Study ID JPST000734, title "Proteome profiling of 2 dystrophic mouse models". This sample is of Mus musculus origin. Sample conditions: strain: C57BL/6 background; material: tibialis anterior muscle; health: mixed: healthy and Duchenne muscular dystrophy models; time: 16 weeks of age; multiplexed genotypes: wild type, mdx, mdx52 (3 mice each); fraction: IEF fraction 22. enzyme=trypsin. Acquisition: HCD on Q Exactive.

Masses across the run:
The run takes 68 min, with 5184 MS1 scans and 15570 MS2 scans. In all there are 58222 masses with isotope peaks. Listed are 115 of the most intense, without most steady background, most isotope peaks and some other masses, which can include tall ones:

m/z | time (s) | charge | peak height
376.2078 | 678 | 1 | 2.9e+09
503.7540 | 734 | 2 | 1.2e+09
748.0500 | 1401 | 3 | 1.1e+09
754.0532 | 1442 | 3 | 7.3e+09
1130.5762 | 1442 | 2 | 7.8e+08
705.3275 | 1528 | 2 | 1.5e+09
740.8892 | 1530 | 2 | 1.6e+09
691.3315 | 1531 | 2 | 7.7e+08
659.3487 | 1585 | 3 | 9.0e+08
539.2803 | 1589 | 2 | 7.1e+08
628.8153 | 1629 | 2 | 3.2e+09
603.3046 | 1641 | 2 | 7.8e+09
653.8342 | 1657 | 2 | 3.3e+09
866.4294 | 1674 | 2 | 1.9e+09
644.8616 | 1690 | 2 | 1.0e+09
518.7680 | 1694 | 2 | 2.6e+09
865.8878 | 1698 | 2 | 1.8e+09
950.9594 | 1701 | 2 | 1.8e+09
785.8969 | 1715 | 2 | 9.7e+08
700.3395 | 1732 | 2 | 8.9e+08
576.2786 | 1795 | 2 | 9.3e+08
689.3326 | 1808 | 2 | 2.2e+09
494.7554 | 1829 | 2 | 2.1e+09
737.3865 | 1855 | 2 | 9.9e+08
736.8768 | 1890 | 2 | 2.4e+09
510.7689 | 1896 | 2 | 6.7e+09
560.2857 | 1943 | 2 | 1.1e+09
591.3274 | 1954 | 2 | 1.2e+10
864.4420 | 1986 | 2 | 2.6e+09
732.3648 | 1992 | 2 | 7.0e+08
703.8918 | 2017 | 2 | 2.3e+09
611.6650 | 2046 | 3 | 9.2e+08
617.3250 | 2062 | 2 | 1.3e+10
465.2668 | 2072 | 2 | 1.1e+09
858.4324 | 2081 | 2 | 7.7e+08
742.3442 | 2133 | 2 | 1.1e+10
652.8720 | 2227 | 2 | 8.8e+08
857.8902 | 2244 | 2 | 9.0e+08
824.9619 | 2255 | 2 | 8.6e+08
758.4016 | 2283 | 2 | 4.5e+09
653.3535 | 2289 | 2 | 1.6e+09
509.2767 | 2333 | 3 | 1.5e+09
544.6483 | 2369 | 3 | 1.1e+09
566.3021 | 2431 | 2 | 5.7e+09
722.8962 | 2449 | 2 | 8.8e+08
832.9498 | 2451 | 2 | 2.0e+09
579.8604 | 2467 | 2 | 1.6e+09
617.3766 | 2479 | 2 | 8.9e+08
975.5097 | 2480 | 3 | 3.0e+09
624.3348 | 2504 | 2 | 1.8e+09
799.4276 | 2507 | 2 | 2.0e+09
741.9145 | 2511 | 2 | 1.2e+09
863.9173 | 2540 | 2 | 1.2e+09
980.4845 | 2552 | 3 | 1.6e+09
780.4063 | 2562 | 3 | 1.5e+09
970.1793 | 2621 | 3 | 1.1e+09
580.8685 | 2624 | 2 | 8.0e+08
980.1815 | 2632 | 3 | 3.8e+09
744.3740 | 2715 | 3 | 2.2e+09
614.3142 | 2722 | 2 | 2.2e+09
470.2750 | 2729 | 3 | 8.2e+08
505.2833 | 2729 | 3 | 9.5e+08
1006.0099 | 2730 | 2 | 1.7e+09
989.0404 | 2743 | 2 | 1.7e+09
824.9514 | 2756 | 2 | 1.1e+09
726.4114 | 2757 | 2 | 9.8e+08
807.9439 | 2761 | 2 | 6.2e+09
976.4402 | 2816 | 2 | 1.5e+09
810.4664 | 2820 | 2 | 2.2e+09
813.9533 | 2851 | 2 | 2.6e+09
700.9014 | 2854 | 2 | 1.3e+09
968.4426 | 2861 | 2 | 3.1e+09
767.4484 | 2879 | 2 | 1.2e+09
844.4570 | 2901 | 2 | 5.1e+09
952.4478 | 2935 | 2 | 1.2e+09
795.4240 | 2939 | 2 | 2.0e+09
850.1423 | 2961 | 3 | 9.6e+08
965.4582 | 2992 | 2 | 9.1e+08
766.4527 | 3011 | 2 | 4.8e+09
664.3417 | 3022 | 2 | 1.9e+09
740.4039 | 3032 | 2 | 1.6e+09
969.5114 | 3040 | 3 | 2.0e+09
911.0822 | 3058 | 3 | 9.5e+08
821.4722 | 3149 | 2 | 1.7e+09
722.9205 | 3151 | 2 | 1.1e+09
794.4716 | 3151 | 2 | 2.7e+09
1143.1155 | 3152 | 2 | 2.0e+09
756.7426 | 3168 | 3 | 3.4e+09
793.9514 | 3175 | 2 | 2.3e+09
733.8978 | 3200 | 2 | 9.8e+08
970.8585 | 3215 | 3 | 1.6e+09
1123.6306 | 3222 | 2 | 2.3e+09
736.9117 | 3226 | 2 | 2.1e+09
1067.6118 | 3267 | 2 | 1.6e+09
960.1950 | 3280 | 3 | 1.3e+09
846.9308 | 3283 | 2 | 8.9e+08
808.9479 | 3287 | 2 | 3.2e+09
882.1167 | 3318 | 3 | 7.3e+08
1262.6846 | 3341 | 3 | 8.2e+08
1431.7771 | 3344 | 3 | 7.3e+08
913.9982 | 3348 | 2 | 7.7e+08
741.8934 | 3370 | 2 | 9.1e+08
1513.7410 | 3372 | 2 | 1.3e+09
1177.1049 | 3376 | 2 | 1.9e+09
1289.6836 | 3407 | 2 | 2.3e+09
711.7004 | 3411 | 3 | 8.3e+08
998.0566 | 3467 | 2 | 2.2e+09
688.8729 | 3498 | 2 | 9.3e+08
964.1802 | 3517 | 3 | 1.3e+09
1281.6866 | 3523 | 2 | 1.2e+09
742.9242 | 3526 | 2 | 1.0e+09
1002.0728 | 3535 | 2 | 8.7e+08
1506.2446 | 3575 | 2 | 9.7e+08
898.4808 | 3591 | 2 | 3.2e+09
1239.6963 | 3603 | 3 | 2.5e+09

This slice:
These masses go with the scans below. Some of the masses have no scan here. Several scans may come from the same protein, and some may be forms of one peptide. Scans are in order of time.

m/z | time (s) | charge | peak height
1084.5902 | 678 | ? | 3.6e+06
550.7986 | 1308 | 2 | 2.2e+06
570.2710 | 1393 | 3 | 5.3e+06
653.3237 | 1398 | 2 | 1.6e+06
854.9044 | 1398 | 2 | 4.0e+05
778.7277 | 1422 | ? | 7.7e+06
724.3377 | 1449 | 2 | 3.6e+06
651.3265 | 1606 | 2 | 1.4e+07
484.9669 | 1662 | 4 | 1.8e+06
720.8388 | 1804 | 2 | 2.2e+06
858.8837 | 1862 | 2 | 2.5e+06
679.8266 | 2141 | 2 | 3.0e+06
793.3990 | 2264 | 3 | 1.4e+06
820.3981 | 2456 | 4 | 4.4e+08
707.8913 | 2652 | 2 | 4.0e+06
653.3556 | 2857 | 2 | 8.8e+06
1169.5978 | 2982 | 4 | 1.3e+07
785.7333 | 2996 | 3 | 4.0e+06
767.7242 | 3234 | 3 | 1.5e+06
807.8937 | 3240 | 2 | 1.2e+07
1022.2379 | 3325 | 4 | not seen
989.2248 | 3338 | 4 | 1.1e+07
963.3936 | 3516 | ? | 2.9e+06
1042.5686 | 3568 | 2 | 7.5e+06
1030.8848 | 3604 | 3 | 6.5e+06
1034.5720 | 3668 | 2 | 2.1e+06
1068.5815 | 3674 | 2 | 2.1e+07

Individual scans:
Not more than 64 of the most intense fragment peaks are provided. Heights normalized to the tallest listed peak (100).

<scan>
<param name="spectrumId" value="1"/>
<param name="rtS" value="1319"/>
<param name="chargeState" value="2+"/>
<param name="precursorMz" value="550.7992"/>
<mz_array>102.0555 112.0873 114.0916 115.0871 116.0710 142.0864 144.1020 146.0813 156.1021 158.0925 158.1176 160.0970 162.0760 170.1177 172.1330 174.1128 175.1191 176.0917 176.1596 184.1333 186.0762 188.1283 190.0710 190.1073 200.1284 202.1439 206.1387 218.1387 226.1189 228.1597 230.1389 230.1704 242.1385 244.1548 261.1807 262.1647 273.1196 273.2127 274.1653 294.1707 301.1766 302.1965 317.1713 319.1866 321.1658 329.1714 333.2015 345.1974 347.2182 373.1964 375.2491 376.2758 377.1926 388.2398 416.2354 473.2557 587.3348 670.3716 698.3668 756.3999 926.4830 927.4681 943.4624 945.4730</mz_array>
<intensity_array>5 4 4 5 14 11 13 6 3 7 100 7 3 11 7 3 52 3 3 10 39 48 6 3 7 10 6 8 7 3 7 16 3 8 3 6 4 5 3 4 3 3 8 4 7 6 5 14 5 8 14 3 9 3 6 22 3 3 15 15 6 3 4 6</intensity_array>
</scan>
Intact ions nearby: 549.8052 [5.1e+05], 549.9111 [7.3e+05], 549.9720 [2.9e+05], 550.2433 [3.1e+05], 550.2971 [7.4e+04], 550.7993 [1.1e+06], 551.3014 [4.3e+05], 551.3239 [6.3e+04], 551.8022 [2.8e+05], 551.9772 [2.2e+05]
Ion assignments: y1 175.1191; y7 756.3999; b1 345.1974; b2 416.2354; b3 473.2557; b5 698.3668; b7 926.4830; y1-NH3 158.0925; y2-NH3 273.1196; a2 388.2398; a5 670.3716; internal AGP 226.1189; immonium R-NH3 112.0873; whole tag 230.1704
Proposed sequence: (tmt)-N(deam)AGPQIDR
Certainty: 0.98
Alternatives: none

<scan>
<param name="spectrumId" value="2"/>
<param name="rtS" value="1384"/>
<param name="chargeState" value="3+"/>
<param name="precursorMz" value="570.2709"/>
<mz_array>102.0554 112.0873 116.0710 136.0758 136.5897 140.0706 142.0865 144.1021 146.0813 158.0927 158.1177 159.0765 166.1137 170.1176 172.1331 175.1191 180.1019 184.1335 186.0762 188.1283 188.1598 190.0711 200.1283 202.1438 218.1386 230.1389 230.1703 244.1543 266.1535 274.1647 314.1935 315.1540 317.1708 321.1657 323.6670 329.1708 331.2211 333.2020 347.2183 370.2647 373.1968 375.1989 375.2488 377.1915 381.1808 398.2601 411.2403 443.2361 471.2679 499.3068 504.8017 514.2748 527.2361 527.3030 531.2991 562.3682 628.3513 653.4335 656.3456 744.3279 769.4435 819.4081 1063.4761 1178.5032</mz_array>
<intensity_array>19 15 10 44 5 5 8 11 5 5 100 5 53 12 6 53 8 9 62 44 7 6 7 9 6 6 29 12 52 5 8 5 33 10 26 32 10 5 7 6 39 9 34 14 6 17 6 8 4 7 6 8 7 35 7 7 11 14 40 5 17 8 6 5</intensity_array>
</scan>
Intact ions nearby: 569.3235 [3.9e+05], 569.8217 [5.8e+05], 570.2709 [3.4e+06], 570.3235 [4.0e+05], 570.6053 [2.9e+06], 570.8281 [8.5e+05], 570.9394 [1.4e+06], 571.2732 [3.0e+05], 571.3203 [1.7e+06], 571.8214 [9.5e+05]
Ion assignments: y1 175.1191; y2 331.2211; y2++ 166.1137; y4 531.2991; y4++ 266.1535; y5++ 323.6670; y6++ 381.1808; y8++ 527.2361; b2 398.2601; b3 527.3030; b4 656.3456; b5 819.4081; b7 1063.4761; b8 1178.5032; y1-NH3 158.0927; y2-NH3 314.1935; y3-NH3 443.2361; y4-NH3 514.2748; y5-NH3++ 315.1540; y6-NH3 744.3279; a2 370.2647; a3 499.3068; a4 628.3513; immonium E 102.0554; immonium R-NH3 112.0873; immonium Y 136.0758; whole tag 230.1703
Proposed sequence: (tmt)-PAEEYEDDAERR
Certainty: 0.99
Alternatives: none

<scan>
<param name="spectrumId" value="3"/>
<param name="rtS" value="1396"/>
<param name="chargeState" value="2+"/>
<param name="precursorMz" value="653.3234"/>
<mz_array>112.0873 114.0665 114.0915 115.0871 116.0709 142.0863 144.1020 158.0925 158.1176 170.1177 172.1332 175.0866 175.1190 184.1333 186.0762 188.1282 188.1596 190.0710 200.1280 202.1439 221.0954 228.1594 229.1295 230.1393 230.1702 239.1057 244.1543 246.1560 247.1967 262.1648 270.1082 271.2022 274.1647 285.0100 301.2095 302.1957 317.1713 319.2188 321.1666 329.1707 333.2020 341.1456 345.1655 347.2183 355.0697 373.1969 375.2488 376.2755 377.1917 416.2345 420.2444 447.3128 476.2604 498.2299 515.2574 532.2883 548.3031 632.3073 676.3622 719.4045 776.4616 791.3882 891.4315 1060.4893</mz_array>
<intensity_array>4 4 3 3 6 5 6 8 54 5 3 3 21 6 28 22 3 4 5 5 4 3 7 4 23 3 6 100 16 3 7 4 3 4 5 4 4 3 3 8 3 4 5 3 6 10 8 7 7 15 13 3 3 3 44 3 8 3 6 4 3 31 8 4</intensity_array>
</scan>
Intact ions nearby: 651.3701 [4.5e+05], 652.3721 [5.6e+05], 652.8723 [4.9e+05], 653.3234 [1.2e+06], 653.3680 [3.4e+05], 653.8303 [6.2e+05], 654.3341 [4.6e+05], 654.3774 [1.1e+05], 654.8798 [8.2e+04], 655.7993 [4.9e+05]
Ion assignments: y1 175.1190; y2 246.1560; y5 515.2574; b1 420.2444; b2 548.3031; b3 676.3622; b4 791.3882; b7 1060.4893; y1-NH3 158.0925; y2-NH3 229.1295; y5-NH3 498.2299; internal DPG 270.1082; internal QDP 341.1456; immonium R-NH3 112.0873; whole tag 230.1702
Proposed sequence: (tmt)-W(kyn)QQDPGDAR
Certainty: 0.90
Alternatives: none

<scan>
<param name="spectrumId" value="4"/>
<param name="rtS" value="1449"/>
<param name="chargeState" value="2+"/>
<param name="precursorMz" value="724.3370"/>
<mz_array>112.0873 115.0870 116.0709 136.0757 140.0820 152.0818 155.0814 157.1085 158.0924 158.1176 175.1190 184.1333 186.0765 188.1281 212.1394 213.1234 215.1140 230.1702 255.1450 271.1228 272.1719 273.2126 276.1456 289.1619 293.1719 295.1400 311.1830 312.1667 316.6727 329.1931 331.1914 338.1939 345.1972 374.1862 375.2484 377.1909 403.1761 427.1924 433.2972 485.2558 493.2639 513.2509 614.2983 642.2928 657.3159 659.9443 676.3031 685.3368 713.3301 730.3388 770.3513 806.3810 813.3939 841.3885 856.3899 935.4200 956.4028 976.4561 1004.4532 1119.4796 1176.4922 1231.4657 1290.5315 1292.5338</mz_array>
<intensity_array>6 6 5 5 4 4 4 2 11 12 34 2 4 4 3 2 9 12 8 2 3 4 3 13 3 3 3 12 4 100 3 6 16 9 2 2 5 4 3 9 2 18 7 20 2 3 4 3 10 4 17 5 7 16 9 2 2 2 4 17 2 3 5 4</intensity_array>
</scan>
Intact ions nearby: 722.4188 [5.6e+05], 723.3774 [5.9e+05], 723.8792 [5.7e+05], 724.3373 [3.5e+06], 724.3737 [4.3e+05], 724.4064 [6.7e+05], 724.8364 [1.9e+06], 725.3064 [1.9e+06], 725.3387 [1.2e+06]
Ion assignments: y1 175.1190; y2 272.1719; y3 329.1931; y8 806.3810; y9 935.4200; b1 345.1972; b3 513.2509; b4 642.2928; b5 713.3301; b6 770.3513; b7 841.3885; b8 1004.4532; b9 1119.4796; b10 1176.4922; y1-H2O 157.1085; y1-NH3 158.0924; y2-NH3 255.1450; y3-H2O 311.1830; y3-NH3 312.1667; y4-NH3 427.1924; a3 485.2558; a4 614.2983; a5 685.3368; a7 813.3939; a8 976.4561; internal GP 155.0814; immonium R-NH3 112.0873; immonium Y 136.0757; whole tag 230.1702
Proposed sequence: (tmt)-DGE(-h2o)EAGAYDGPR
Certainty: 0.85
Alternatives: none

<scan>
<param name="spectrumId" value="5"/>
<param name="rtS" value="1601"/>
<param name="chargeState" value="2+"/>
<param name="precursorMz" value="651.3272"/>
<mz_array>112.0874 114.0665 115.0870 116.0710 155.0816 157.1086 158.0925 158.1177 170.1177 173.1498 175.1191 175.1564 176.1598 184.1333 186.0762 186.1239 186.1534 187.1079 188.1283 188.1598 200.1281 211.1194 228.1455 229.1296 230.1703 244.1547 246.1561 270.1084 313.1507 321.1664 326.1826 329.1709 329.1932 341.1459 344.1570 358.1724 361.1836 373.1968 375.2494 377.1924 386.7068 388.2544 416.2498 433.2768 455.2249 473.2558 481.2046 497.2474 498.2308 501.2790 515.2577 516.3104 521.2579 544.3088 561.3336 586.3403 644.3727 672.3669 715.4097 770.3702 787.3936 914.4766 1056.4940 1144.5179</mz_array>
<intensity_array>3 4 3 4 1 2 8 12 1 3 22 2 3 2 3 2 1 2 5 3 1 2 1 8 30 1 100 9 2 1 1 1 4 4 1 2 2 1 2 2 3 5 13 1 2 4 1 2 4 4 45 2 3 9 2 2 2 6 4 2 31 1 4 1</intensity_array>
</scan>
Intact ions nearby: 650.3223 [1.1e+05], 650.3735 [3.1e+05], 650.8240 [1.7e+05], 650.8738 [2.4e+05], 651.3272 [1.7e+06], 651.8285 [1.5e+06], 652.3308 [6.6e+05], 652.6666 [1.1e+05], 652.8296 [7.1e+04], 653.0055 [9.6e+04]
Relative to scan 3, the neutral mass is about 3.99 Da lighter. Recurring here: that scan's y1, y2 and y5. Moved by the same mass: scan 3's b1 to 416.2498, b2 to 544.3088, b3 to 672.3669, b4 to 787.3936, b7 to 1056.4940.
Ion assignments: y1 175.1191; y2 246.1561; y3 361.1836; y5 515.2577; b1 416.2498; b2 544.3088; b3 672.3669; b4 787.3936; b7 1056.4940; y1-H2O 157.1086; y1-NH3 158.0925; y2-H2O 228.1455; y2-NH3 229.1296; y3-NH3 344.1570; y5-H2O 497.2474; y5-NH3 498.2308; b4-NH3 770.3702; a1 388.2544; a2 516.3104; a3 644.3727; internal PG 155.0816; internal DPG 270.1084; internal QDP 341.1459; immonium R-NH3 112.0874; whole tag 230.1703
Proposed sequence: (tmt)-WQQDPGDAR
Certainty: 0.99
Alternatives: none

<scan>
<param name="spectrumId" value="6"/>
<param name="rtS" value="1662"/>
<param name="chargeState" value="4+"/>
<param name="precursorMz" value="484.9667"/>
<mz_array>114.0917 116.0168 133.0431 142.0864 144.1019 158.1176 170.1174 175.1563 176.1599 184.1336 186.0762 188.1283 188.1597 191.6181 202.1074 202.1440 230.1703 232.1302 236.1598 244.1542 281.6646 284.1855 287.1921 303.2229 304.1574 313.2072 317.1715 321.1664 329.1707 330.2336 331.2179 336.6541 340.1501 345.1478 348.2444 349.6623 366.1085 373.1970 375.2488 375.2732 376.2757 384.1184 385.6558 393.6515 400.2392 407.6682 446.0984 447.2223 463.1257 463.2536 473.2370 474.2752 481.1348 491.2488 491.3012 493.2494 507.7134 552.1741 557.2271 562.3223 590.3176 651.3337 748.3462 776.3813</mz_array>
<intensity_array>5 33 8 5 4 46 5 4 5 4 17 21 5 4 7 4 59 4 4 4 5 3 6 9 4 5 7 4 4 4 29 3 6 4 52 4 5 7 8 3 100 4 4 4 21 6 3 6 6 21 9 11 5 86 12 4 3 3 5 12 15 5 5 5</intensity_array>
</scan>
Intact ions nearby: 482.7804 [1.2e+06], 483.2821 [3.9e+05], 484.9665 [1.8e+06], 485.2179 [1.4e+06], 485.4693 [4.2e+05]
Ion assignments: y1 376.2757; y3++ 345.1478; b1 331.2179; b2 491.2488; b3 590.3176; b5 776.3813; y4-NH3++ 393.6515; y7-H2O++ 507.7134; b2-H2O 473.2370; a1 303.2229; a2 463.2536; a3 562.3223; immonium C(cam) 133.0431; whole tag 230.1703
Proposed sequence: (tmt)-TC(cam)VADESAANC(cam)DK(tmt) plus a calcium ion in place of two protons (+37.947 Da), site not determined
Certainty: 0.90
Alternatives: none

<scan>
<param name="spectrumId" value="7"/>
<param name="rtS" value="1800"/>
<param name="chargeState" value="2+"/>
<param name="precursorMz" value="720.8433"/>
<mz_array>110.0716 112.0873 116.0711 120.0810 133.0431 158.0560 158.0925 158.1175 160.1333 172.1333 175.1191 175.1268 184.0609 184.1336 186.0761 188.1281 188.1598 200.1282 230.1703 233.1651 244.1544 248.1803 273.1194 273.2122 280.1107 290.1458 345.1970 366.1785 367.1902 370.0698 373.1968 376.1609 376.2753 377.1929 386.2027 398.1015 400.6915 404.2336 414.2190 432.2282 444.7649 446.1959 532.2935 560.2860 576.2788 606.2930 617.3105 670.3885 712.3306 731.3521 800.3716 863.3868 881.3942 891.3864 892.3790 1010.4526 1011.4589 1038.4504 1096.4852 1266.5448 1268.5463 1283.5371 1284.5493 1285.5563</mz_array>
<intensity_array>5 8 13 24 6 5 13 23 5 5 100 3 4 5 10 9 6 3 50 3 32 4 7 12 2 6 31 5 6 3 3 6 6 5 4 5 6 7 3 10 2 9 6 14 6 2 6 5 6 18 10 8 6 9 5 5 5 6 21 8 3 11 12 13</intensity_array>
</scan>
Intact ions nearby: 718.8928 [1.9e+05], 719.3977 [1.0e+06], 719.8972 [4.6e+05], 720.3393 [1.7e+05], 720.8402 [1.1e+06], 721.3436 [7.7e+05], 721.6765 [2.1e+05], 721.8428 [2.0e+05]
Ion assignments: y1 175.1191; y2 290.1458; y7 881.3942; y9 1096.4852; b1 345.1970; b2 432.2282; b3 560.2860; b4 617.3105; b5 731.3521; b6 891.3864; b7 1038.4504; y1-NH3 158.0925; y2-NH3 273.1194; y3-NH3 386.2027; y7-H2O 863.3868; b2-H2O 414.2190; a2 404.2336; a3 532.2935; a7 1010.4526; precursor-NH3++ 712.3306; immonium R-NH3 112.0873; immonium F 120.0810; immonium C(cam) 133.0431; whole tag 230.1703; a7 iso1 1011.4589
Proposed sequence: (tmt)-DSQGNC(cam)FIDR
Certainty: 0.99
Alternatives: none

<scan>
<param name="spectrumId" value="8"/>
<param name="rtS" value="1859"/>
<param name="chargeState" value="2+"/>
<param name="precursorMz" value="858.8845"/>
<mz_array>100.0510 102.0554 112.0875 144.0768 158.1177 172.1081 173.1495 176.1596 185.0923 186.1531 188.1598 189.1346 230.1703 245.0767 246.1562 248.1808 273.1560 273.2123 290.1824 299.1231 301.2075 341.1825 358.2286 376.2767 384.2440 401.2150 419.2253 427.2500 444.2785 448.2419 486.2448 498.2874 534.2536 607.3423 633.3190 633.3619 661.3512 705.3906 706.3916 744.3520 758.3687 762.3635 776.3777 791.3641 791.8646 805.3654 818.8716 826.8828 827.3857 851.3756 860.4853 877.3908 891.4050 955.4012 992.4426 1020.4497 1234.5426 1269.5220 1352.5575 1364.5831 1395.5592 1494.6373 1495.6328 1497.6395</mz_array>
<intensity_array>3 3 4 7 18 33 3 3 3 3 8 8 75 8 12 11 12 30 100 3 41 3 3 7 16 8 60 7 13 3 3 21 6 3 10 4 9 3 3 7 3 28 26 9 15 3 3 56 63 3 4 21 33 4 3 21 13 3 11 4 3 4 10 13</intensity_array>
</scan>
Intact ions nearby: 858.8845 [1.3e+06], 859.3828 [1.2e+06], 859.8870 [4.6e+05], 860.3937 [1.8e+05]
Ion assignments: y1 189.1346; y2 290.1824; y3 419.2253; y4 534.2536; y5 633.3190; y6 762.3635; y7 877.3908; y10 1269.5220; b1 301.2075; b2 448.2419; b6 955.4012; y1-NH3 172.1081; y2-NH3 273.1560; y3-H2O 401.2150; y6-H2O 744.3520; y11-CH4SO 1352.5575; b2-CH4SO 384.2440; b3-CH4SO 498.2874; b4-CH4SO 661.3512; b5-CH4SO 776.3777; b6-CH4SO 891.4050; b7-CH4SO 1020.4497; b9-CH4SO 1234.5426; a1 273.2123; precursor-CH4SO++ 826.8828; internal DE 245.0767; immonium E 102.0554; whole tag 230.1703; precursor-CH4SO++ iso1 827.3857
Proposed sequence: (tmt)-AM(ox)NYDDEVDETR(me)
Certainty: 0.90
Alternatives: none

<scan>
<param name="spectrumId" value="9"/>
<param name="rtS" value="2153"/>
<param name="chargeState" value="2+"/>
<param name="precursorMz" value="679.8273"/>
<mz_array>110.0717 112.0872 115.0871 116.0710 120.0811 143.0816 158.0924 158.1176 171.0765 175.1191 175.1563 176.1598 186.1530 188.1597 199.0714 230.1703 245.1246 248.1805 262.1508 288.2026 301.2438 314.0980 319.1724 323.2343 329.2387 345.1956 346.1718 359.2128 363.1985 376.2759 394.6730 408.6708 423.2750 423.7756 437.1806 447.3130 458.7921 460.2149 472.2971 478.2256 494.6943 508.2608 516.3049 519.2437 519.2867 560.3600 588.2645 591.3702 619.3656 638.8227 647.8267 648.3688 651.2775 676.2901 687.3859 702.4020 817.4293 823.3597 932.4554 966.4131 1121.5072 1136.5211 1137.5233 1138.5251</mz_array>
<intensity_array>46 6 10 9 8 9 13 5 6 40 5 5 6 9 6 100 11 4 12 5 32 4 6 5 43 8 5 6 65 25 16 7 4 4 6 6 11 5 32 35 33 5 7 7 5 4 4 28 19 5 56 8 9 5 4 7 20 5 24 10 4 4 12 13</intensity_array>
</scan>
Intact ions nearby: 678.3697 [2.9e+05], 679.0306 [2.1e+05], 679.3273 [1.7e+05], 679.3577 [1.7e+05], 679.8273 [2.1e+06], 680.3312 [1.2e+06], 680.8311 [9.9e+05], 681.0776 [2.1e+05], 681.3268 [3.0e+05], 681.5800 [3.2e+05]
Ion assignments: y1 175.1191; y2 262.1508; y3 363.1985; y4 478.2256; b1 329.2387; b2 472.2971; b3 619.3656; y1-NH3 158.0924; y2-NH3 245.1246; y3-NH3 346.1718; y4-H2O 460.2149; y6-CH4SO 676.2901; y7-CH4SO 823.3597; y8-CH4SO 966.4131; b4-CH4SO 702.4020; b5-CH4SO 817.4293; b6-CH4SO 932.4554; a1 301.2438; a3 591.3702; precursor-CH4SO++ 647.8267; immonium R-NH3 112.0872; immonium F 120.0811; whole tag 230.1703
Proposed sequence: (tmt)-VE(me)FM(ox)DDTSR
Certainty: 0.90
Alternatives: none

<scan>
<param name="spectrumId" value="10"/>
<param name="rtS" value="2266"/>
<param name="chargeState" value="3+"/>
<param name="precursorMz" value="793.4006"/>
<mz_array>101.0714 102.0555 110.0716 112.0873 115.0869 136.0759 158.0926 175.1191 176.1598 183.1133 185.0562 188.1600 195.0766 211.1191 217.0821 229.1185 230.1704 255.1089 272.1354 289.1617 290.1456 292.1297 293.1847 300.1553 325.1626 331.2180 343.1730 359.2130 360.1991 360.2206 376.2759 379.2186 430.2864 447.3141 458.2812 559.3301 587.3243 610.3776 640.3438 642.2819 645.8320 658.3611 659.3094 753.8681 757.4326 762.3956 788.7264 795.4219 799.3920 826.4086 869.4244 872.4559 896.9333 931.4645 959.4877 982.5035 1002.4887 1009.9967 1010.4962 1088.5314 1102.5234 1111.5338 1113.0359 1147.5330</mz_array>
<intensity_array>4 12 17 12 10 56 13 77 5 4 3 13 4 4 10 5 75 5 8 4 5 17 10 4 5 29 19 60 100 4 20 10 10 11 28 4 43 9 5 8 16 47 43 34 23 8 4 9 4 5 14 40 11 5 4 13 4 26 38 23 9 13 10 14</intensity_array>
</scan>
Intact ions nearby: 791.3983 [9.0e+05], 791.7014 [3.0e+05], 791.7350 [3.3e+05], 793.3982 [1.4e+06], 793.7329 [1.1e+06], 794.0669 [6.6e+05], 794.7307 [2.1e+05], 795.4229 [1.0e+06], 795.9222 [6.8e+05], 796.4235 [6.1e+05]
Ion assignments: y1 175.1191; y2 289.1617; y3 360.1991; y6 659.3094; y11++ 645.8320; y13++ 753.8681; y18++ 1010.4962; b1 359.2130; b2 458.2812; b3 587.3243; b4 658.3611; b5 757.4326; b6 872.4559; b7 959.4877; b8 1088.5314; b16++ 1009.9967; y1-NH3 158.0926; y2-NH3 272.1354; y3-NH3 343.1730; y6-NH3 642.2819; y8-NH3 869.4244; y9-NH3 982.5035; a1 331.2180; a2 430.2864; a3 559.3301; internal SE 217.0821; internal VE 229.1185; internal YQ 292.1297; internal VEA 300.1553; immonium Q 101.0714; immonium E 102.0555; immonium R-NH3 112.0873; immonium Y 136.0759; whole tag 230.1704
Proposed sequence: (tmt)-EVEAVDSEYQLARPSDANR
Certainty: 0.99
Alternatives: none

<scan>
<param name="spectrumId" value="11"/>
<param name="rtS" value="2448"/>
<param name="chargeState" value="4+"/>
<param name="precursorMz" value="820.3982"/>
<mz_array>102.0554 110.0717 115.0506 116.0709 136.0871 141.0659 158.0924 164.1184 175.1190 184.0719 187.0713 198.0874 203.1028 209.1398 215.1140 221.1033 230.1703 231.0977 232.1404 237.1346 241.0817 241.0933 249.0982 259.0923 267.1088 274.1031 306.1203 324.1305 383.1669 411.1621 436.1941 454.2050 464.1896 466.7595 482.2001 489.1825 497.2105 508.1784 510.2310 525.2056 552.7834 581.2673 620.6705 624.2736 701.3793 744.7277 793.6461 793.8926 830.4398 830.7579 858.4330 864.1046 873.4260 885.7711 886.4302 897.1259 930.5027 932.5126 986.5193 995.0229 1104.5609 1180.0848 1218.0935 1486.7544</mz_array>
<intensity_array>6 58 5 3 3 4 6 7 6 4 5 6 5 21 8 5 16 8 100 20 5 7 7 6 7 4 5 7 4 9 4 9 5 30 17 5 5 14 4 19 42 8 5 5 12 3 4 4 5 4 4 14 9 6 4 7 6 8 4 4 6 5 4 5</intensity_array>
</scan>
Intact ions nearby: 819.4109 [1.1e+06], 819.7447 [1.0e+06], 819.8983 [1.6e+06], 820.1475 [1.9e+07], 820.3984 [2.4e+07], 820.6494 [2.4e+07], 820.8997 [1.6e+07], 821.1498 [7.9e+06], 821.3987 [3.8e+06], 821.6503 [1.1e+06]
Ion assignments: none
Proposed sequence: none found

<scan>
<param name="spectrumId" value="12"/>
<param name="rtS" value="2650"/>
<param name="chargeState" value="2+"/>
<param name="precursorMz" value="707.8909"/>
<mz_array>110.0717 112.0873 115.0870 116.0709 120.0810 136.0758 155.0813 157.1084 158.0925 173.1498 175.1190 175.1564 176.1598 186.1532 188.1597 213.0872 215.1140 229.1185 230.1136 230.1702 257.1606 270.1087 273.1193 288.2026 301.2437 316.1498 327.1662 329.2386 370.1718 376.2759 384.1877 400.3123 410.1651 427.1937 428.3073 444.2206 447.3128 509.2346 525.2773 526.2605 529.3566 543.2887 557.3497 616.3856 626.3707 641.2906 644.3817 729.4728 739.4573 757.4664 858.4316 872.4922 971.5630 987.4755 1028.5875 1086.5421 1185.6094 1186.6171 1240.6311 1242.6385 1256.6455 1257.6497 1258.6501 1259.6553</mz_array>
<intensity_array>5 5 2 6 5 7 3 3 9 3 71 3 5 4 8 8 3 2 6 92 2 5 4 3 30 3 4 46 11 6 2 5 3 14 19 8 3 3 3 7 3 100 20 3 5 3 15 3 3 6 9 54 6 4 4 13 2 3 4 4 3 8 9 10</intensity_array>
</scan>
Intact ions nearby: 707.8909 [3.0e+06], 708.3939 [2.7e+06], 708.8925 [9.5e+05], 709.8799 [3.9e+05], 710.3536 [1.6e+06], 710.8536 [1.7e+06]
Ion assignments: y1 175.1190; y4 444.2206; y5 543.2887; y8 858.4316; y9 987.4755; y10 1086.5421; b1 329.2386; b2 428.3073; b3 557.3497; b4 644.3817; b5 757.4664; b6 872.4922; b7 971.5630; b8 1028.5875; y1-H2O 157.1084; y1-NH3 158.0925; y2-NH3 273.1193; y3-NH3 370.1718; y4-NH3 427.1937; y5-H2O 525.2773; y5-NH3 526.2605; y6-NH3 641.2906; b4-H2O 626.3707; b5-H2O 739.4573; a1 301.2437; a2 400.3123; a3 529.3566; a4 616.3856; a5 729.4728; internal GP 155.0813; internal PD 213.0872; internal VE 229.1185; internal GPD 270.1087; internal VES 316.1498; immonium R-NH3 112.0873; whole tag 230.1702
Proposed sequence: (tmt)-VVESLDVGPDR
Certainty: 0.99
Alternatives: none

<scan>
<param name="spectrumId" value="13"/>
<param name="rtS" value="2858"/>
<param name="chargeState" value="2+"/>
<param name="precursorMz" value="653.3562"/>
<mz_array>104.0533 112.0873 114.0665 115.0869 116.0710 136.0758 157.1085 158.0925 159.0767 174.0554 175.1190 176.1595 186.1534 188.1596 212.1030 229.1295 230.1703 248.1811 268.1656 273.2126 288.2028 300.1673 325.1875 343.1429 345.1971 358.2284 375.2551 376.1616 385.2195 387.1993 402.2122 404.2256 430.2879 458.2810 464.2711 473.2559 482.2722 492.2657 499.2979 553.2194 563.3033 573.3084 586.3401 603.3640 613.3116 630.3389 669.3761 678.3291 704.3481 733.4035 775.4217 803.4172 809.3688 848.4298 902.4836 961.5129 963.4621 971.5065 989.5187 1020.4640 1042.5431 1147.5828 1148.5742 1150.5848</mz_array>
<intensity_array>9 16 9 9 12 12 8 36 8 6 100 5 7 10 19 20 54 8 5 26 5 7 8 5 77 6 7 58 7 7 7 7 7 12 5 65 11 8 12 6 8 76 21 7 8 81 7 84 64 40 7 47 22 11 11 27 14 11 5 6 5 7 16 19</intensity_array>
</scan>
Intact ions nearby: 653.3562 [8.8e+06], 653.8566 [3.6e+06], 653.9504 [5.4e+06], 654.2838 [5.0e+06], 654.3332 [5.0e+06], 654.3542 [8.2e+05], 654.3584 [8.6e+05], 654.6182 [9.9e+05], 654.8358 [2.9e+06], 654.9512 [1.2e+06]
Ion assignments: y1 175.1190; y4 404.2256; y7 733.4035; y8 848.4298; y9 961.5129; b1 345.1971; b2 458.2810; b3 573.3084; b4 704.3481; b5 803.4172; b6 902.4836; b7 989.5187; y1-H2O 157.1085; y1-NH3 158.0925; y2-NH3 229.1295; y3-NH3 300.1673; y4-NH3 387.1993; b7-H2O 971.5065; b8-H2O 1042.5431; a2 430.2879; a5 775.4217; internal SA 159.0767; immonium M 104.0533; immonium R-NH3 112.0873; whole tag 230.1703
Proposed sequence: (tmt)-DLN(deam)MVVSAAR
Certainty: 0.99
Alternatives: none

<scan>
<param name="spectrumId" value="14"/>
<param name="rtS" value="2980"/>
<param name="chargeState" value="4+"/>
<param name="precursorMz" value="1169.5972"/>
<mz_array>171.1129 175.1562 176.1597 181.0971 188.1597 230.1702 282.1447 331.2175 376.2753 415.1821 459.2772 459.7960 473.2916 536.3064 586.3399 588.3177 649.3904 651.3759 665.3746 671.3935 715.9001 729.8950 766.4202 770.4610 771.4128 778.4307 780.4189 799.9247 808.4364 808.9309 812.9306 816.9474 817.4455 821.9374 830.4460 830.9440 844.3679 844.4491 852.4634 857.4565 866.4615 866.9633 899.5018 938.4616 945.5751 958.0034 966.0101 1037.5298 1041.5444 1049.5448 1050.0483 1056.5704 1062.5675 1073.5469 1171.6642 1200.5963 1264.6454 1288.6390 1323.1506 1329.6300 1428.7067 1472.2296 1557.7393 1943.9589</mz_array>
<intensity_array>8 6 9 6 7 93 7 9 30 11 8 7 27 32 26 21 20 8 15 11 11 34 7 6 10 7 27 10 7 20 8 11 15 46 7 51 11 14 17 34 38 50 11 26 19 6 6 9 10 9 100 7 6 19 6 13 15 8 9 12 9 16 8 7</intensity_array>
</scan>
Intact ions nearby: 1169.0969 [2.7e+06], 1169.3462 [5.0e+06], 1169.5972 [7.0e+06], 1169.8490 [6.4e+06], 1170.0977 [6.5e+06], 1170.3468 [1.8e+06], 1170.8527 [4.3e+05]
Ion assignments: y1 376.2753; y2 536.3064; y3 649.3904; y4 778.4307; y5 938.4616; y6 1037.5298; y7 1200.5963; y8 1329.6300; y9 1428.7067; y10 1557.7393; y11++ 958.0034; y13++ 1050.0483; y18++ 1264.6454; b1 331.2175; b2 459.2772; b3 588.3177; b4 945.5751; b4++ 473.2916; b6 1171.6642; b6++ 586.3399; b8++ 665.3746; b9++ 729.8950; b10++ 780.4189; b11++ 830.9440; b12++ 866.4615; b16++ 1073.5469; y13-NH3++ 1041.5444; b10-H2O++ 771.4128; b11-H2O++ 821.9374; b12-H2O++ 857.4565; internal LG 171.1129; internal PTTN(deam) 415.1821; internal PSK(tmt)E 671.3935; internal PSK(tmt)EV 770.4610; internal PSK(tmt)EVE 899.5018; whole tag 230.1702; b12++ iso1 866.9633
Proposed sequence: (tmt)-TQEK(tmt)PEGTETTAPTTN(deam)GSLGDPSK(tmt)EVEYVC(cam)ELC(cam)K(tmt) via the M+2 peak
Certainty: 0.90
Alternatives: none

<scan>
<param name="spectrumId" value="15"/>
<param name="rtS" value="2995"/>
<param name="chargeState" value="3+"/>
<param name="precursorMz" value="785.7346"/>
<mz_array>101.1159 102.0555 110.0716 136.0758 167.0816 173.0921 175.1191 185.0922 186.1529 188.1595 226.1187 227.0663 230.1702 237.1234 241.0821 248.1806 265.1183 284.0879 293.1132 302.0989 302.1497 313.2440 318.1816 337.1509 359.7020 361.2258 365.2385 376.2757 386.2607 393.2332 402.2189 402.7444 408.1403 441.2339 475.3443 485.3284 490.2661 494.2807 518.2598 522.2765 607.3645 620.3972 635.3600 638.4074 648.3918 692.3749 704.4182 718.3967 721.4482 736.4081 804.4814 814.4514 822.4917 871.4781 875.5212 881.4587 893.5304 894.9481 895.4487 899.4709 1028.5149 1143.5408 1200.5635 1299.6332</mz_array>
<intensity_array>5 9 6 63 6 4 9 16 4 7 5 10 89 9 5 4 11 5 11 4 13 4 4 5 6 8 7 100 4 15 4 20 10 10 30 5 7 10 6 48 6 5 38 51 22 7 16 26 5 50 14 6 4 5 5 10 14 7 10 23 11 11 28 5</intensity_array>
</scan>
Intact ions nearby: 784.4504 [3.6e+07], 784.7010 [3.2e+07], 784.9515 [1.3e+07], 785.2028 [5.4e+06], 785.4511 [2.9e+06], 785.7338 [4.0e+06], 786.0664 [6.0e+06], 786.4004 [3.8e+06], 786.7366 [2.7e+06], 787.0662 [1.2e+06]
Ion assignments: b1 393.2332; b2 522.2765; b3 635.3600; b4 736.4081; b5 899.4709; b6 1028.5149; b7 1143.5408; b8 1200.5635; b9 1299.6332; b4-H2O 718.3967; b5-H2O 881.4587; a1 365.2385; a2 494.2807; a3 607.3645; a5 871.4781; internal EDG-H2O 284.0879; internal EDG 302.0989; internal YED 408.1403; internal YVK(tmt) 620.3972; immonium E 102.0555; immonium Y 136.0758; whole tag 230.1702
Proposed sequence: (tmt)-YEITYEDGVATMYVK(tmt)D
Certainty: 0.99
Alternatives: none

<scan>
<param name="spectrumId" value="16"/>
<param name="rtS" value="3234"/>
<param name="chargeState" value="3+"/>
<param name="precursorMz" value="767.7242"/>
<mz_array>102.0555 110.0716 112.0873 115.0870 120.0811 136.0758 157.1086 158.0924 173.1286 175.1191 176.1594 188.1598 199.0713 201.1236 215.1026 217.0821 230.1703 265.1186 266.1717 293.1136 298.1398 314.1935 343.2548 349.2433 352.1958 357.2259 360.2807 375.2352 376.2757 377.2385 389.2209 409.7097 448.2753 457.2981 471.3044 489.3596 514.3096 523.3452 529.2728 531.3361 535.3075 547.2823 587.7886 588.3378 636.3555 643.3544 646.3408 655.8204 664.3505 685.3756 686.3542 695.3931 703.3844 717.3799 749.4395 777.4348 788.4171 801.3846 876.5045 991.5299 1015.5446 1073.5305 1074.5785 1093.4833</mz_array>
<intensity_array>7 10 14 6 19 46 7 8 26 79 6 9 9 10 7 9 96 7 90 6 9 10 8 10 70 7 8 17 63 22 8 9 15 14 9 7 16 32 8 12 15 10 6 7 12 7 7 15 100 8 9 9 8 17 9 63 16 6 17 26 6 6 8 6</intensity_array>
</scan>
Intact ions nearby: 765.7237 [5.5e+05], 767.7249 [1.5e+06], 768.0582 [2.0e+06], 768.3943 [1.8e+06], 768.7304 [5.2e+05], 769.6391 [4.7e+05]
Ion assignments: y12++ 655.8204; b1 377.2385; b2 448.2753; b3 535.3075; b4 664.3505; b5 777.4348; b6 876.5045; b7 991.5299; y7-NH3 686.3542; y10-NH3 1093.4833; a1 349.2433; a4 636.3555; a5 749.4395; internal SIR 357.2259; immonium E 102.0555; immonium R-NH3 112.0873; immonium F 120.0811; immonium Y 136.0758; whole tag 230.1703
Proposed sequence: (tmt)-FASEIVDTVYEDGDSIRVG
Certainty: 0.90
Alternatives: none

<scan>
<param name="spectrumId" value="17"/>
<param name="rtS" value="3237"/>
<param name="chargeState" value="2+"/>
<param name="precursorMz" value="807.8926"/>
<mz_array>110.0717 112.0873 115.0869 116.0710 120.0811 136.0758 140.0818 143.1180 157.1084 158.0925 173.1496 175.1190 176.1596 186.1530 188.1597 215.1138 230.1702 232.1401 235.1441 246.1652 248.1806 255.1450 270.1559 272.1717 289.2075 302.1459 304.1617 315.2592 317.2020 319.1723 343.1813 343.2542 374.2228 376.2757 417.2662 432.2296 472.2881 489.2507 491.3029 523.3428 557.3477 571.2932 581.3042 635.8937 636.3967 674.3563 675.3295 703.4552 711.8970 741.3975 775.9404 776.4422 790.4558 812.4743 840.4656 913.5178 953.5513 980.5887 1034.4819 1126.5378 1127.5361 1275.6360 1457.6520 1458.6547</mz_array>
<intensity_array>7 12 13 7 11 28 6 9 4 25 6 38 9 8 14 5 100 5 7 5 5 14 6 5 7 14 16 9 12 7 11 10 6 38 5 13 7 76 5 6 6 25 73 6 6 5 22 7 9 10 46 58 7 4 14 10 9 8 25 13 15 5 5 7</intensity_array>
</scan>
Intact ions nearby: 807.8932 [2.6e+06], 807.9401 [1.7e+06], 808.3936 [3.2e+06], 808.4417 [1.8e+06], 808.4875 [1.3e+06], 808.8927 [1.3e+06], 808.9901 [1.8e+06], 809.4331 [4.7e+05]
Ion assignments: y1 175.1190; y2 232.1401; y3 319.1723; y5 581.3042; y9 1126.5378; b1 317.2020; b2 374.2228; b3 489.2507; b4 675.3295; b7 1034.4819; y1-H2O 157.1084; y1-NH3 158.0925; y2-NH3 215.1138; y3-NH3 302.1459; a1 289.2075; immonium R-NH3 112.0873; immonium Y 136.0758; whole tag 230.1702; y9 iso1 1127.5361
Proposed sequence: (tmt)-SGDWMIDYVSGR
Certainty: 0.99
Alternatives: none

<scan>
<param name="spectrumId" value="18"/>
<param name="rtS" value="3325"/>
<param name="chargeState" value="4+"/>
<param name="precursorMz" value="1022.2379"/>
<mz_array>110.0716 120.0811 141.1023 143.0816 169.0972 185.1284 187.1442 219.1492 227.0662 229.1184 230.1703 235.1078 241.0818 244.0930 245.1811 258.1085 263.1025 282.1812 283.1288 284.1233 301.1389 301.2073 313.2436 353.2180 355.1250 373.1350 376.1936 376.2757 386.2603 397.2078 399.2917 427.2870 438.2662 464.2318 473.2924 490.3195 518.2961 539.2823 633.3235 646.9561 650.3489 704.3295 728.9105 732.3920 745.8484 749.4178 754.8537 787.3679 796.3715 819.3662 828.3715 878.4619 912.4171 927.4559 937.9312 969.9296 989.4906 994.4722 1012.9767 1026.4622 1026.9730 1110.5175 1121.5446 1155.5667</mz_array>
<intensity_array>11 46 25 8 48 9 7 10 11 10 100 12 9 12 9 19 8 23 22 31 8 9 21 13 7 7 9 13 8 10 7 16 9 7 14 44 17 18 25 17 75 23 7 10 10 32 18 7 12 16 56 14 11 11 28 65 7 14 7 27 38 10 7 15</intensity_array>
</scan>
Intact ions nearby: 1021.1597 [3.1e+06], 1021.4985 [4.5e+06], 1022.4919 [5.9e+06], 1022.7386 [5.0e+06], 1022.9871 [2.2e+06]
Ion assignments: y2 490.3195; y3 650.3489; y4 749.4178; y5 878.4619; y7 1121.5446; b1 301.2073; b2 438.2662; b6 927.4559; b6++ 464.2318; b8 1155.5667; b10++ 704.3295; b11++ 754.8537; b12++ 828.3715; b14++ 912.4171; b15++ 969.9296; b15+++ 646.9561; b18++ 1110.5175; y2-NH3 473.2924; y3-NH3 633.3235; y4-NH3 732.3920; y6-NH3 989.4906; b11-H2O++ 745.8484; b12-H2O++ 819.3662; internal PA-CO 141.1023; internal AA 143.0816; internal PA 169.0972; internal AI 185.1284; internal EV 229.1184; internal DF-CO 235.1078; internal DQ 244.0930; internal QE 258.1085; internal DF 263.1025; internal LPA 282.1812; internal PAD 284.1233; internal PAIA 353.2180; internal EDQ-H2O 355.1250; internal EDQ 373.1350; internal PADL 397.2078; internal C(cam)K(tmt) 518.2961; internal PAIAAD 539.2823; immonium H 110.0716; immonium F 120.0811; whole tag 230.1703
Proposed sequence: (tmt)-AHC(cam)LSEVEHDTM(ox)PADLPAIAADFVEDQEVC(cam)K(tmt)N
Certainty: 0.98
Alternatives: none

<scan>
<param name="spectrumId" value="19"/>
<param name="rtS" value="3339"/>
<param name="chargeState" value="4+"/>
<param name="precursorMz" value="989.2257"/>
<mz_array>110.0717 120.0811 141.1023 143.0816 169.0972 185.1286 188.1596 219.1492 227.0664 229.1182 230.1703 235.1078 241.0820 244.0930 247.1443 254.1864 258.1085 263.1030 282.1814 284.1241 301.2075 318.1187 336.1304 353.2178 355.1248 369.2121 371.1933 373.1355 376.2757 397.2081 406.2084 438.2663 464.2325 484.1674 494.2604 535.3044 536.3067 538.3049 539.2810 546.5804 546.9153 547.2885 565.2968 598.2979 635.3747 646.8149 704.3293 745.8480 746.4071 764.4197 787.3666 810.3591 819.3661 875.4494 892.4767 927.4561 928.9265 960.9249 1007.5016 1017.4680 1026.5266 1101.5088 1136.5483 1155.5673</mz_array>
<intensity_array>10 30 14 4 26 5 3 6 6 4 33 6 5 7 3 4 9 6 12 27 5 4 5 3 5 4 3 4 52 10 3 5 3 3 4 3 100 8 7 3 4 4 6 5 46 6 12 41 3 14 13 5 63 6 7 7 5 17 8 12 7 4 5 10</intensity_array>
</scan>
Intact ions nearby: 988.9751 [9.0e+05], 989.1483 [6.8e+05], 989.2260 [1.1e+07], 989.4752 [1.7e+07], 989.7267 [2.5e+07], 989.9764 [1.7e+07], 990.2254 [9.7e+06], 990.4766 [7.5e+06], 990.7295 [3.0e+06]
Ion assignments: y1 376.2757; y2 536.3067; y3 635.3747; y4 764.4197; y5 892.4767; y6 1007.5016; y7 1136.5483; b1 301.2075; b2 438.2663; b3 598.2979; b6 927.4561; b6++ 464.2325; b7 1026.5266; b8 1155.5673; b9++ 646.8149; b11++ 745.8480; b12++ 819.3661; b12+++ 546.5804; b15++ 960.9249; b16++ 1017.4680; b18++ 1101.5088; y4-H2O 746.4071; y5-NH3 875.4494; b12-H2O++ 810.3591; internal PA-CO 141.1023; internal AA 143.0816; internal PA 169.0972; internal AI 185.1286; internal FV-CO 219.1492; internal EV 229.1182; internal DF-CO 235.1078; internal DQ 244.0930; internal FV 247.1443; internal QE 258.1085; internal DF 263.1030; internal LPA 282.1814; internal PAD 284.1241; internal HD(-h2o)T-H2O 318.1187; internal HD(-h2o)T 336.1304; internal PAIA 353.2178; internal EDQ-H2O 355.1248; internal IAAD 371.1933; internal EDQ 373.1355; internal PADL 397.2081; internal PADLP 494.2604; internal PAIAAD 539.2810; internal PADLPA 565.2968; immonium H 110.0717; immonium F 120.0811; whole tag 230.1703; b12+++ iso1 546.9153
Proposed sequence: (tmt)-AHC(cam)LSEVEHD(-h2o)TM(ox)PADLPAIAADFVEDQEVC(cam)K(tmt)
Certainty: 0.45
Alternatives: (tmt)-AHC(cam)LSEVEHDT(-h2o)M(ox)PADLPAIAADFVEDQEVC(cam)K(tmt) (confidence 0.40)
Same sequence; the site is what is uncertain.

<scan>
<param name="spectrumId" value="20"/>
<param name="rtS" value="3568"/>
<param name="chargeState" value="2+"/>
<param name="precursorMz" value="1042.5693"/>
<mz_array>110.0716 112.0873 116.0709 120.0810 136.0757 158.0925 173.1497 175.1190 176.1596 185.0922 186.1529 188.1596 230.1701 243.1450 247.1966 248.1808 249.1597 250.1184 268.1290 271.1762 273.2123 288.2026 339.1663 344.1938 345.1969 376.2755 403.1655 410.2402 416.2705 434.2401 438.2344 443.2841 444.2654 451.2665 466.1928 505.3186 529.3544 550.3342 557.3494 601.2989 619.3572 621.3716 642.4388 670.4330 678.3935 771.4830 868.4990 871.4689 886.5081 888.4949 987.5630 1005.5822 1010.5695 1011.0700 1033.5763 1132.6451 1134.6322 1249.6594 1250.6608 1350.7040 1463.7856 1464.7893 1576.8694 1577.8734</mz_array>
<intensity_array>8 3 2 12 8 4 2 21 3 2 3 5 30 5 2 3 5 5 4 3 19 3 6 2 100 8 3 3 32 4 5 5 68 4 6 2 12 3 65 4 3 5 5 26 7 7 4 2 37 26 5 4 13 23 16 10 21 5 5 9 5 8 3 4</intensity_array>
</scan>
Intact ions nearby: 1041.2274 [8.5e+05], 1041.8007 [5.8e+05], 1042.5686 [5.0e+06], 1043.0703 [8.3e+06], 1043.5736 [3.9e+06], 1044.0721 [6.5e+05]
Ion assignments: y1 175.1190; y2 288.2026; y3 451.2665; y4 550.3342; y5 621.3716; b1 345.1969; b2 444.2654; b3 557.3494; b4 670.4330; b5 771.4830; b6 886.5081; b7 1033.5763; b8 1132.6451; y1-NH3 158.0925; y2-NH3 271.1762; y3-NH3 434.2401; y8-CH4SO 888.4949; y9-CH4SO 987.5630; y10-CH4SO 1134.6322; y11-CH4SO 1249.6594; y12-CH4SO 1350.7040; y13-CH4SO 1463.7856; y14-CH4SO 1576.8694; b6-H2O 868.4990; a2 416.2705; a3 529.3544; a4 642.4388; a7 1005.5822; precursor-CH4SO++ 1010.5695; internal PS 185.0922; internal FVP 344.1938; internal PSM(ox)A 403.1655; immonium R-NH3 112.0873; immonium F 120.0810; immonium Y 136.0757; whole tag 230.1701; precursor-CH4SO++ iso1 1011.0700; y11-CH4SO iso1 1250.6608; y13-CH4SO iso1 1464.7893; y14-CH4SO iso1 1577.8734
Proposed sequence: (tmt)-DVLLTDFVPSM(ox)AVYIR
Certainty: 0.99
Alternatives: none

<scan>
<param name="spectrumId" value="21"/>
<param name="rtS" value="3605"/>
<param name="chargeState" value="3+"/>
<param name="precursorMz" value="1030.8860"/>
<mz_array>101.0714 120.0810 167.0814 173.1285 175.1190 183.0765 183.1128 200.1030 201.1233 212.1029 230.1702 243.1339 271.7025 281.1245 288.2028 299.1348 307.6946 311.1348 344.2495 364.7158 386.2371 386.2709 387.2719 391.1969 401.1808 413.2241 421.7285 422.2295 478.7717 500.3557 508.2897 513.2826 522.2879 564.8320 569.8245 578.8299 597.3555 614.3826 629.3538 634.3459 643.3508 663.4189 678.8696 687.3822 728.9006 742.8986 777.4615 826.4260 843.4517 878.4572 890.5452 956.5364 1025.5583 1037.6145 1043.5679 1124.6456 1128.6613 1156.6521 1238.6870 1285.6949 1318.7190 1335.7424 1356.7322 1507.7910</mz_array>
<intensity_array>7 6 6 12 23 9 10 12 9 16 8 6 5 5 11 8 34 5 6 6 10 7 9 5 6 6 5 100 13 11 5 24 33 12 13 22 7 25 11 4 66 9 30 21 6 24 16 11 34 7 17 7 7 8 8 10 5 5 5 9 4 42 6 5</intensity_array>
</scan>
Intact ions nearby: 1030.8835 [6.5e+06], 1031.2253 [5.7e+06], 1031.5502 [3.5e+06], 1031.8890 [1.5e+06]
Ion assignments: y1 175.1190; y2 288.2028; y3 387.2719; y4 500.3557; y5 663.4189; y6 777.4615; y7 890.5452; y8 1037.6145; y9 1124.6456; y10 1238.6870; y11 1335.7424; y13 1507.7910; b1 386.2709; b3 614.3826; b3++ 307.6946; b4++ 364.7158; b5 843.4517; b5++ 422.2295; b6 956.5364; b6++ 478.7717; b7 1043.5679; b7++ 522.2879; b8 1156.6521; b8++ 578.8299; b9 1285.6949; b9++ 643.3508; b10 1356.7322; b10++ 678.8696; b11++ 742.8986; b14++ 878.4572; y11-NH3 1318.7190; b3-NH3 597.3555; b5-NH3 826.4260; b5-H2O++ 413.2241; b7-H2O 1025.5583; b7-H2O++ 513.2826; b8-H2O++ 569.8245; b9-H2O++ 634.3459; a8 1128.6613; internal IS-CO 173.1285; internal IS-H2O 183.1128; internal AQ 200.1030; internal IS 201.1233; internal PN 212.1029; internal LE 243.1339; internal PNS-H2O 281.1245; internal PNS 299.1348; internal LNY 391.1969; immonium Q 101.0714; immonium F 120.0810; whole tag 230.1702
Proposed sequence: (tmt)-RLDNDISLEAQVGDPNSFLNYLVLR
Certainty: 0.99
Alternatives: none

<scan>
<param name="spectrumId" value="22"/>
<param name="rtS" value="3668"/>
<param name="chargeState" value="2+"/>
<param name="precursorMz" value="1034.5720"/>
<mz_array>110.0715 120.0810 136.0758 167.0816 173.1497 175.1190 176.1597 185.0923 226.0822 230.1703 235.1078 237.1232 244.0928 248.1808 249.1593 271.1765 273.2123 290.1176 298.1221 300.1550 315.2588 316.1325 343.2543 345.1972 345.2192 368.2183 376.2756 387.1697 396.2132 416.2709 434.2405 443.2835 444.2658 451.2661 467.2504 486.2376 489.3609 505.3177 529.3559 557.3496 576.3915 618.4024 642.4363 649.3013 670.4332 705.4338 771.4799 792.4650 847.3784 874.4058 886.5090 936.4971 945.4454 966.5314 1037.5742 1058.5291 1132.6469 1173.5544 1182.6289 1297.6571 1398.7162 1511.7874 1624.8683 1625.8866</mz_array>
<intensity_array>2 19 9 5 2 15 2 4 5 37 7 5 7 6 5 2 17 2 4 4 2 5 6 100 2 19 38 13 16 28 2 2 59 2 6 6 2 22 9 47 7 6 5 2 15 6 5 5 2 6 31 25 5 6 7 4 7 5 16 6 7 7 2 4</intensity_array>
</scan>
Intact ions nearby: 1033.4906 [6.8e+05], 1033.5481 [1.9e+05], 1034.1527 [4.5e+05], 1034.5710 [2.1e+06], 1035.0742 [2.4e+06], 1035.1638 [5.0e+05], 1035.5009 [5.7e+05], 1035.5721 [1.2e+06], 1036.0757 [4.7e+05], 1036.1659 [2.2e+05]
Against scan 20, this peptide measures about 15.99 Da lighter. Recurring here: that scan's b2, b3, b4, b5, b6, b8, y1 and y3.
Ion assignments: y1 175.1190; y3 451.2661; y8 936.4971; y10 1182.6289; y11 1297.6571; y12 1398.7162; y13 1511.7874; y14 1624.8683; b1 345.1972; b2 444.2658; b3 557.3496; b4 670.4332; b5 771.4799; b6 886.5090; b8 1132.6469; y2-NH3 271.1765; y3-NH3 434.2405; a2 416.2709; a3 529.3559; a4 642.4363; internal PS-H2O 167.0816; internal PS 185.0923; internal SMA 290.1176; internal PSM-H2O 298.1221; internal PSM 316.1325; internal PSMA 387.1697; internal PSMAV 486.2376; internal PSMAVY 649.3013; immonium F 120.0810; immonium Y 136.0758; whole tag 230.1703
Proposed sequence: (tmt)-DVLLTDFVPSMAVYIR
Certainty: 0.99
Alternatives: none

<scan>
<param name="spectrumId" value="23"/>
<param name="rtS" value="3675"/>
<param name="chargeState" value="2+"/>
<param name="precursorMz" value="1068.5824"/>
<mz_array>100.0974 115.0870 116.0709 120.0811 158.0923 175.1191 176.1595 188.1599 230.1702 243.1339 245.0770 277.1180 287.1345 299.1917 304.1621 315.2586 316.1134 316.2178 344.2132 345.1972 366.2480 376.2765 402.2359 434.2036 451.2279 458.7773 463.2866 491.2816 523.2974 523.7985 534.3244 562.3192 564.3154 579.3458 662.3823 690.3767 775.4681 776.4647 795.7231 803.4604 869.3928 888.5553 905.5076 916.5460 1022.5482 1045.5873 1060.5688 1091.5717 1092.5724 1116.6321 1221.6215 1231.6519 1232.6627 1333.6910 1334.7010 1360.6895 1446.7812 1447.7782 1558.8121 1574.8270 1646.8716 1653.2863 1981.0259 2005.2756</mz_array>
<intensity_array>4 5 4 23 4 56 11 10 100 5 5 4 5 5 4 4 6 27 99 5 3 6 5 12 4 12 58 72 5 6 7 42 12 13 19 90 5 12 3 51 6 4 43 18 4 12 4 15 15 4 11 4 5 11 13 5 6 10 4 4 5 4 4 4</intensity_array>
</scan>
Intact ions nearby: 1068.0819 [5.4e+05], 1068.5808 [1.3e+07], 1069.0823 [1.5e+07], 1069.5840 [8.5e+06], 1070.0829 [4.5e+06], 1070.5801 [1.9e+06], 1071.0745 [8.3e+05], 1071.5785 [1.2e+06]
Ion assignments: y1 175.1191; y2 304.1621; y3 451.2279; y4 564.3154; y6 776.4647; y7 905.5076; y9 1091.5717; y11 1333.6910; y12 1446.7812; y13 1574.8270; b1 344.2132; b2 491.2816; b3 562.3192; b4 690.3767; b5 803.4604; b6 916.5460; b7 1045.5873; b8 1116.6321; b9 1231.6519; b10 1360.6895; y1-NH3 158.0923; y2-NH3 287.1345; y3-NH3 434.2036; a1 316.2178; a2 463.2866; a3 534.3244; a4 662.3823; a5 775.4681; a6 888.5553; internal IE 243.1339; internal DE 245.0770; internal FE 277.1180; internal EAD 316.1134; immonium F 120.0811; whole tag 230.1702; y9 iso1 1092.5724; b9 iso1 1232.6627; y11 iso1 1334.7010
Proposed sequence: (tmt)-NFAQIIEADEVLLFER
Certainty: 0.99
Alternatives: none

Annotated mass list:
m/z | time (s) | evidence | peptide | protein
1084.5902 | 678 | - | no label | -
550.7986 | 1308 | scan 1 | (tmt)-N(deam)AGPQIDR | Agl
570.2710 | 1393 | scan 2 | (tmt)-PAEEYEDDAERR | Ttn
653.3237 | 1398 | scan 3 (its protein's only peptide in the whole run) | (tmt)-W(kyn)QQDPGDAR | Alpk3 (rests on one peptide)
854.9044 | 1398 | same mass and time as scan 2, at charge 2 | (tmt)-PAEEYEDDAERR | Ttn
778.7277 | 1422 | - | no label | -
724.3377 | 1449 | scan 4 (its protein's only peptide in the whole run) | (tmt)-DGE(-h2o)EAGAYDGPR | Pdia3 (rests on one peptide)
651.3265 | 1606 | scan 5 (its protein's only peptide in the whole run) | (tmt)-WQQDPGDAR | Alpk3 (rests on one peptide)
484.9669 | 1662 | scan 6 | (tmt)-TC(cam)VADESAANC(cam)DK(tmt) and a calcium ion in place of two protons (+37.947 Da), position not fixed by the fragments | Alb
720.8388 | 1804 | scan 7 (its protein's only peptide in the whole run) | (tmt)-DSQGNC(cam)FIDR | Kctd21 (rests on one peptide)
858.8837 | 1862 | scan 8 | (tmt)-AM(ox)NYDDEVDETR(me) | Ttn
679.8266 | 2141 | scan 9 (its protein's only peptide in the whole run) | (tmt)-VE(me)FM(ox)DDTSR | Rps28 (rests on one peptide)
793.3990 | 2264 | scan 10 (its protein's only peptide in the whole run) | (tmt)-EVEAVDSEYQLARPSDANR | Nrdc (rests on one peptide)
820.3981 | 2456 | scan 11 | no label | -
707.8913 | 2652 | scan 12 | (tmt)-VVESLDVGPDR | Col6a3
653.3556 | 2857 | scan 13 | (tmt)-DLN(deam)MVVSAAR | Ttn
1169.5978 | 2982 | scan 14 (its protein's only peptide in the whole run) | (tmt)-TQEK(tmt)PEGTETTAPTTN(deam)GSLGDPSK(tmt)EVEYVC(cam)ELC(cam)K(tmt) via the M+2 peak | Lmcd1 (rests on one peptide)
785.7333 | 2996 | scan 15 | (tmt)-YEITYEDGVATMYVK(tmt)D | Ttn
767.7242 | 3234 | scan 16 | (tmt)-FASEIVDTVYEDGDSIRVG | Col6a3
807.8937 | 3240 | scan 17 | (tmt)-SGDWMIDYVSGR | Agl
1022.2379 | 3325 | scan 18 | (tmt)-AHC(cam)LSEVEHDTM(ox)PADLPAIAADFVEDQEVC(cam)K(tmt)N | Alb
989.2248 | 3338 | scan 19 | (tmt)-AHC(cam)LSEVEHD(-h2o)TM(ox)PADLPAIAADFVEDQEVC(cam)K(tmt) (site uncertain) | Alb
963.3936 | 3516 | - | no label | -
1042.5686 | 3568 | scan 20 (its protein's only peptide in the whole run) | (tmt)-DVLLTDFVPSM(ox)AVYIR | Dhrs7b (rests on one peptide)
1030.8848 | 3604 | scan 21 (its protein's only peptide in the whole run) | (tmt)-RLDNDISLEAQVGDPNSFLNYLVLR | Pdp1 (rests on one peptide)
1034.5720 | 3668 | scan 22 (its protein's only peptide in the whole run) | (tmt)-DVLLTDFVPSMAVYIR | Dhrs7b (rests on one peptide)
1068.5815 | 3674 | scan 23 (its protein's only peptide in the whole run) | (tmt)-NFAQIIEADEVLLFER | Rraga (rests on one peptide)

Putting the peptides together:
- Scans 1 and 17: 2 peptides of Glycogen debranching enzyme (Agl, F8VPN4). These scans cover residues 962-973 and 1221-1228 of its 1532 residues.
- Scans 2, 8, 13 and 15: 4 peptides of Titin (Ttn, A2ASS6). These scans cover residues 33010-33021, 33322-33331, 33404-33419 and 34085-34096 of its 35213 residues.
- Scans 6, 18 and 19: 3 peptides of Albumin (Alb, P07724). These scans cover residues 76-88 and 311-342 of its 608 residues.
- Scans 12 and 16: 2 peptides of Collagen alpha-3(VI) chain (Col6a3, E9PWQ3). These scans cover residues 1051-1061 and 1658-1676 of its 3284 residues.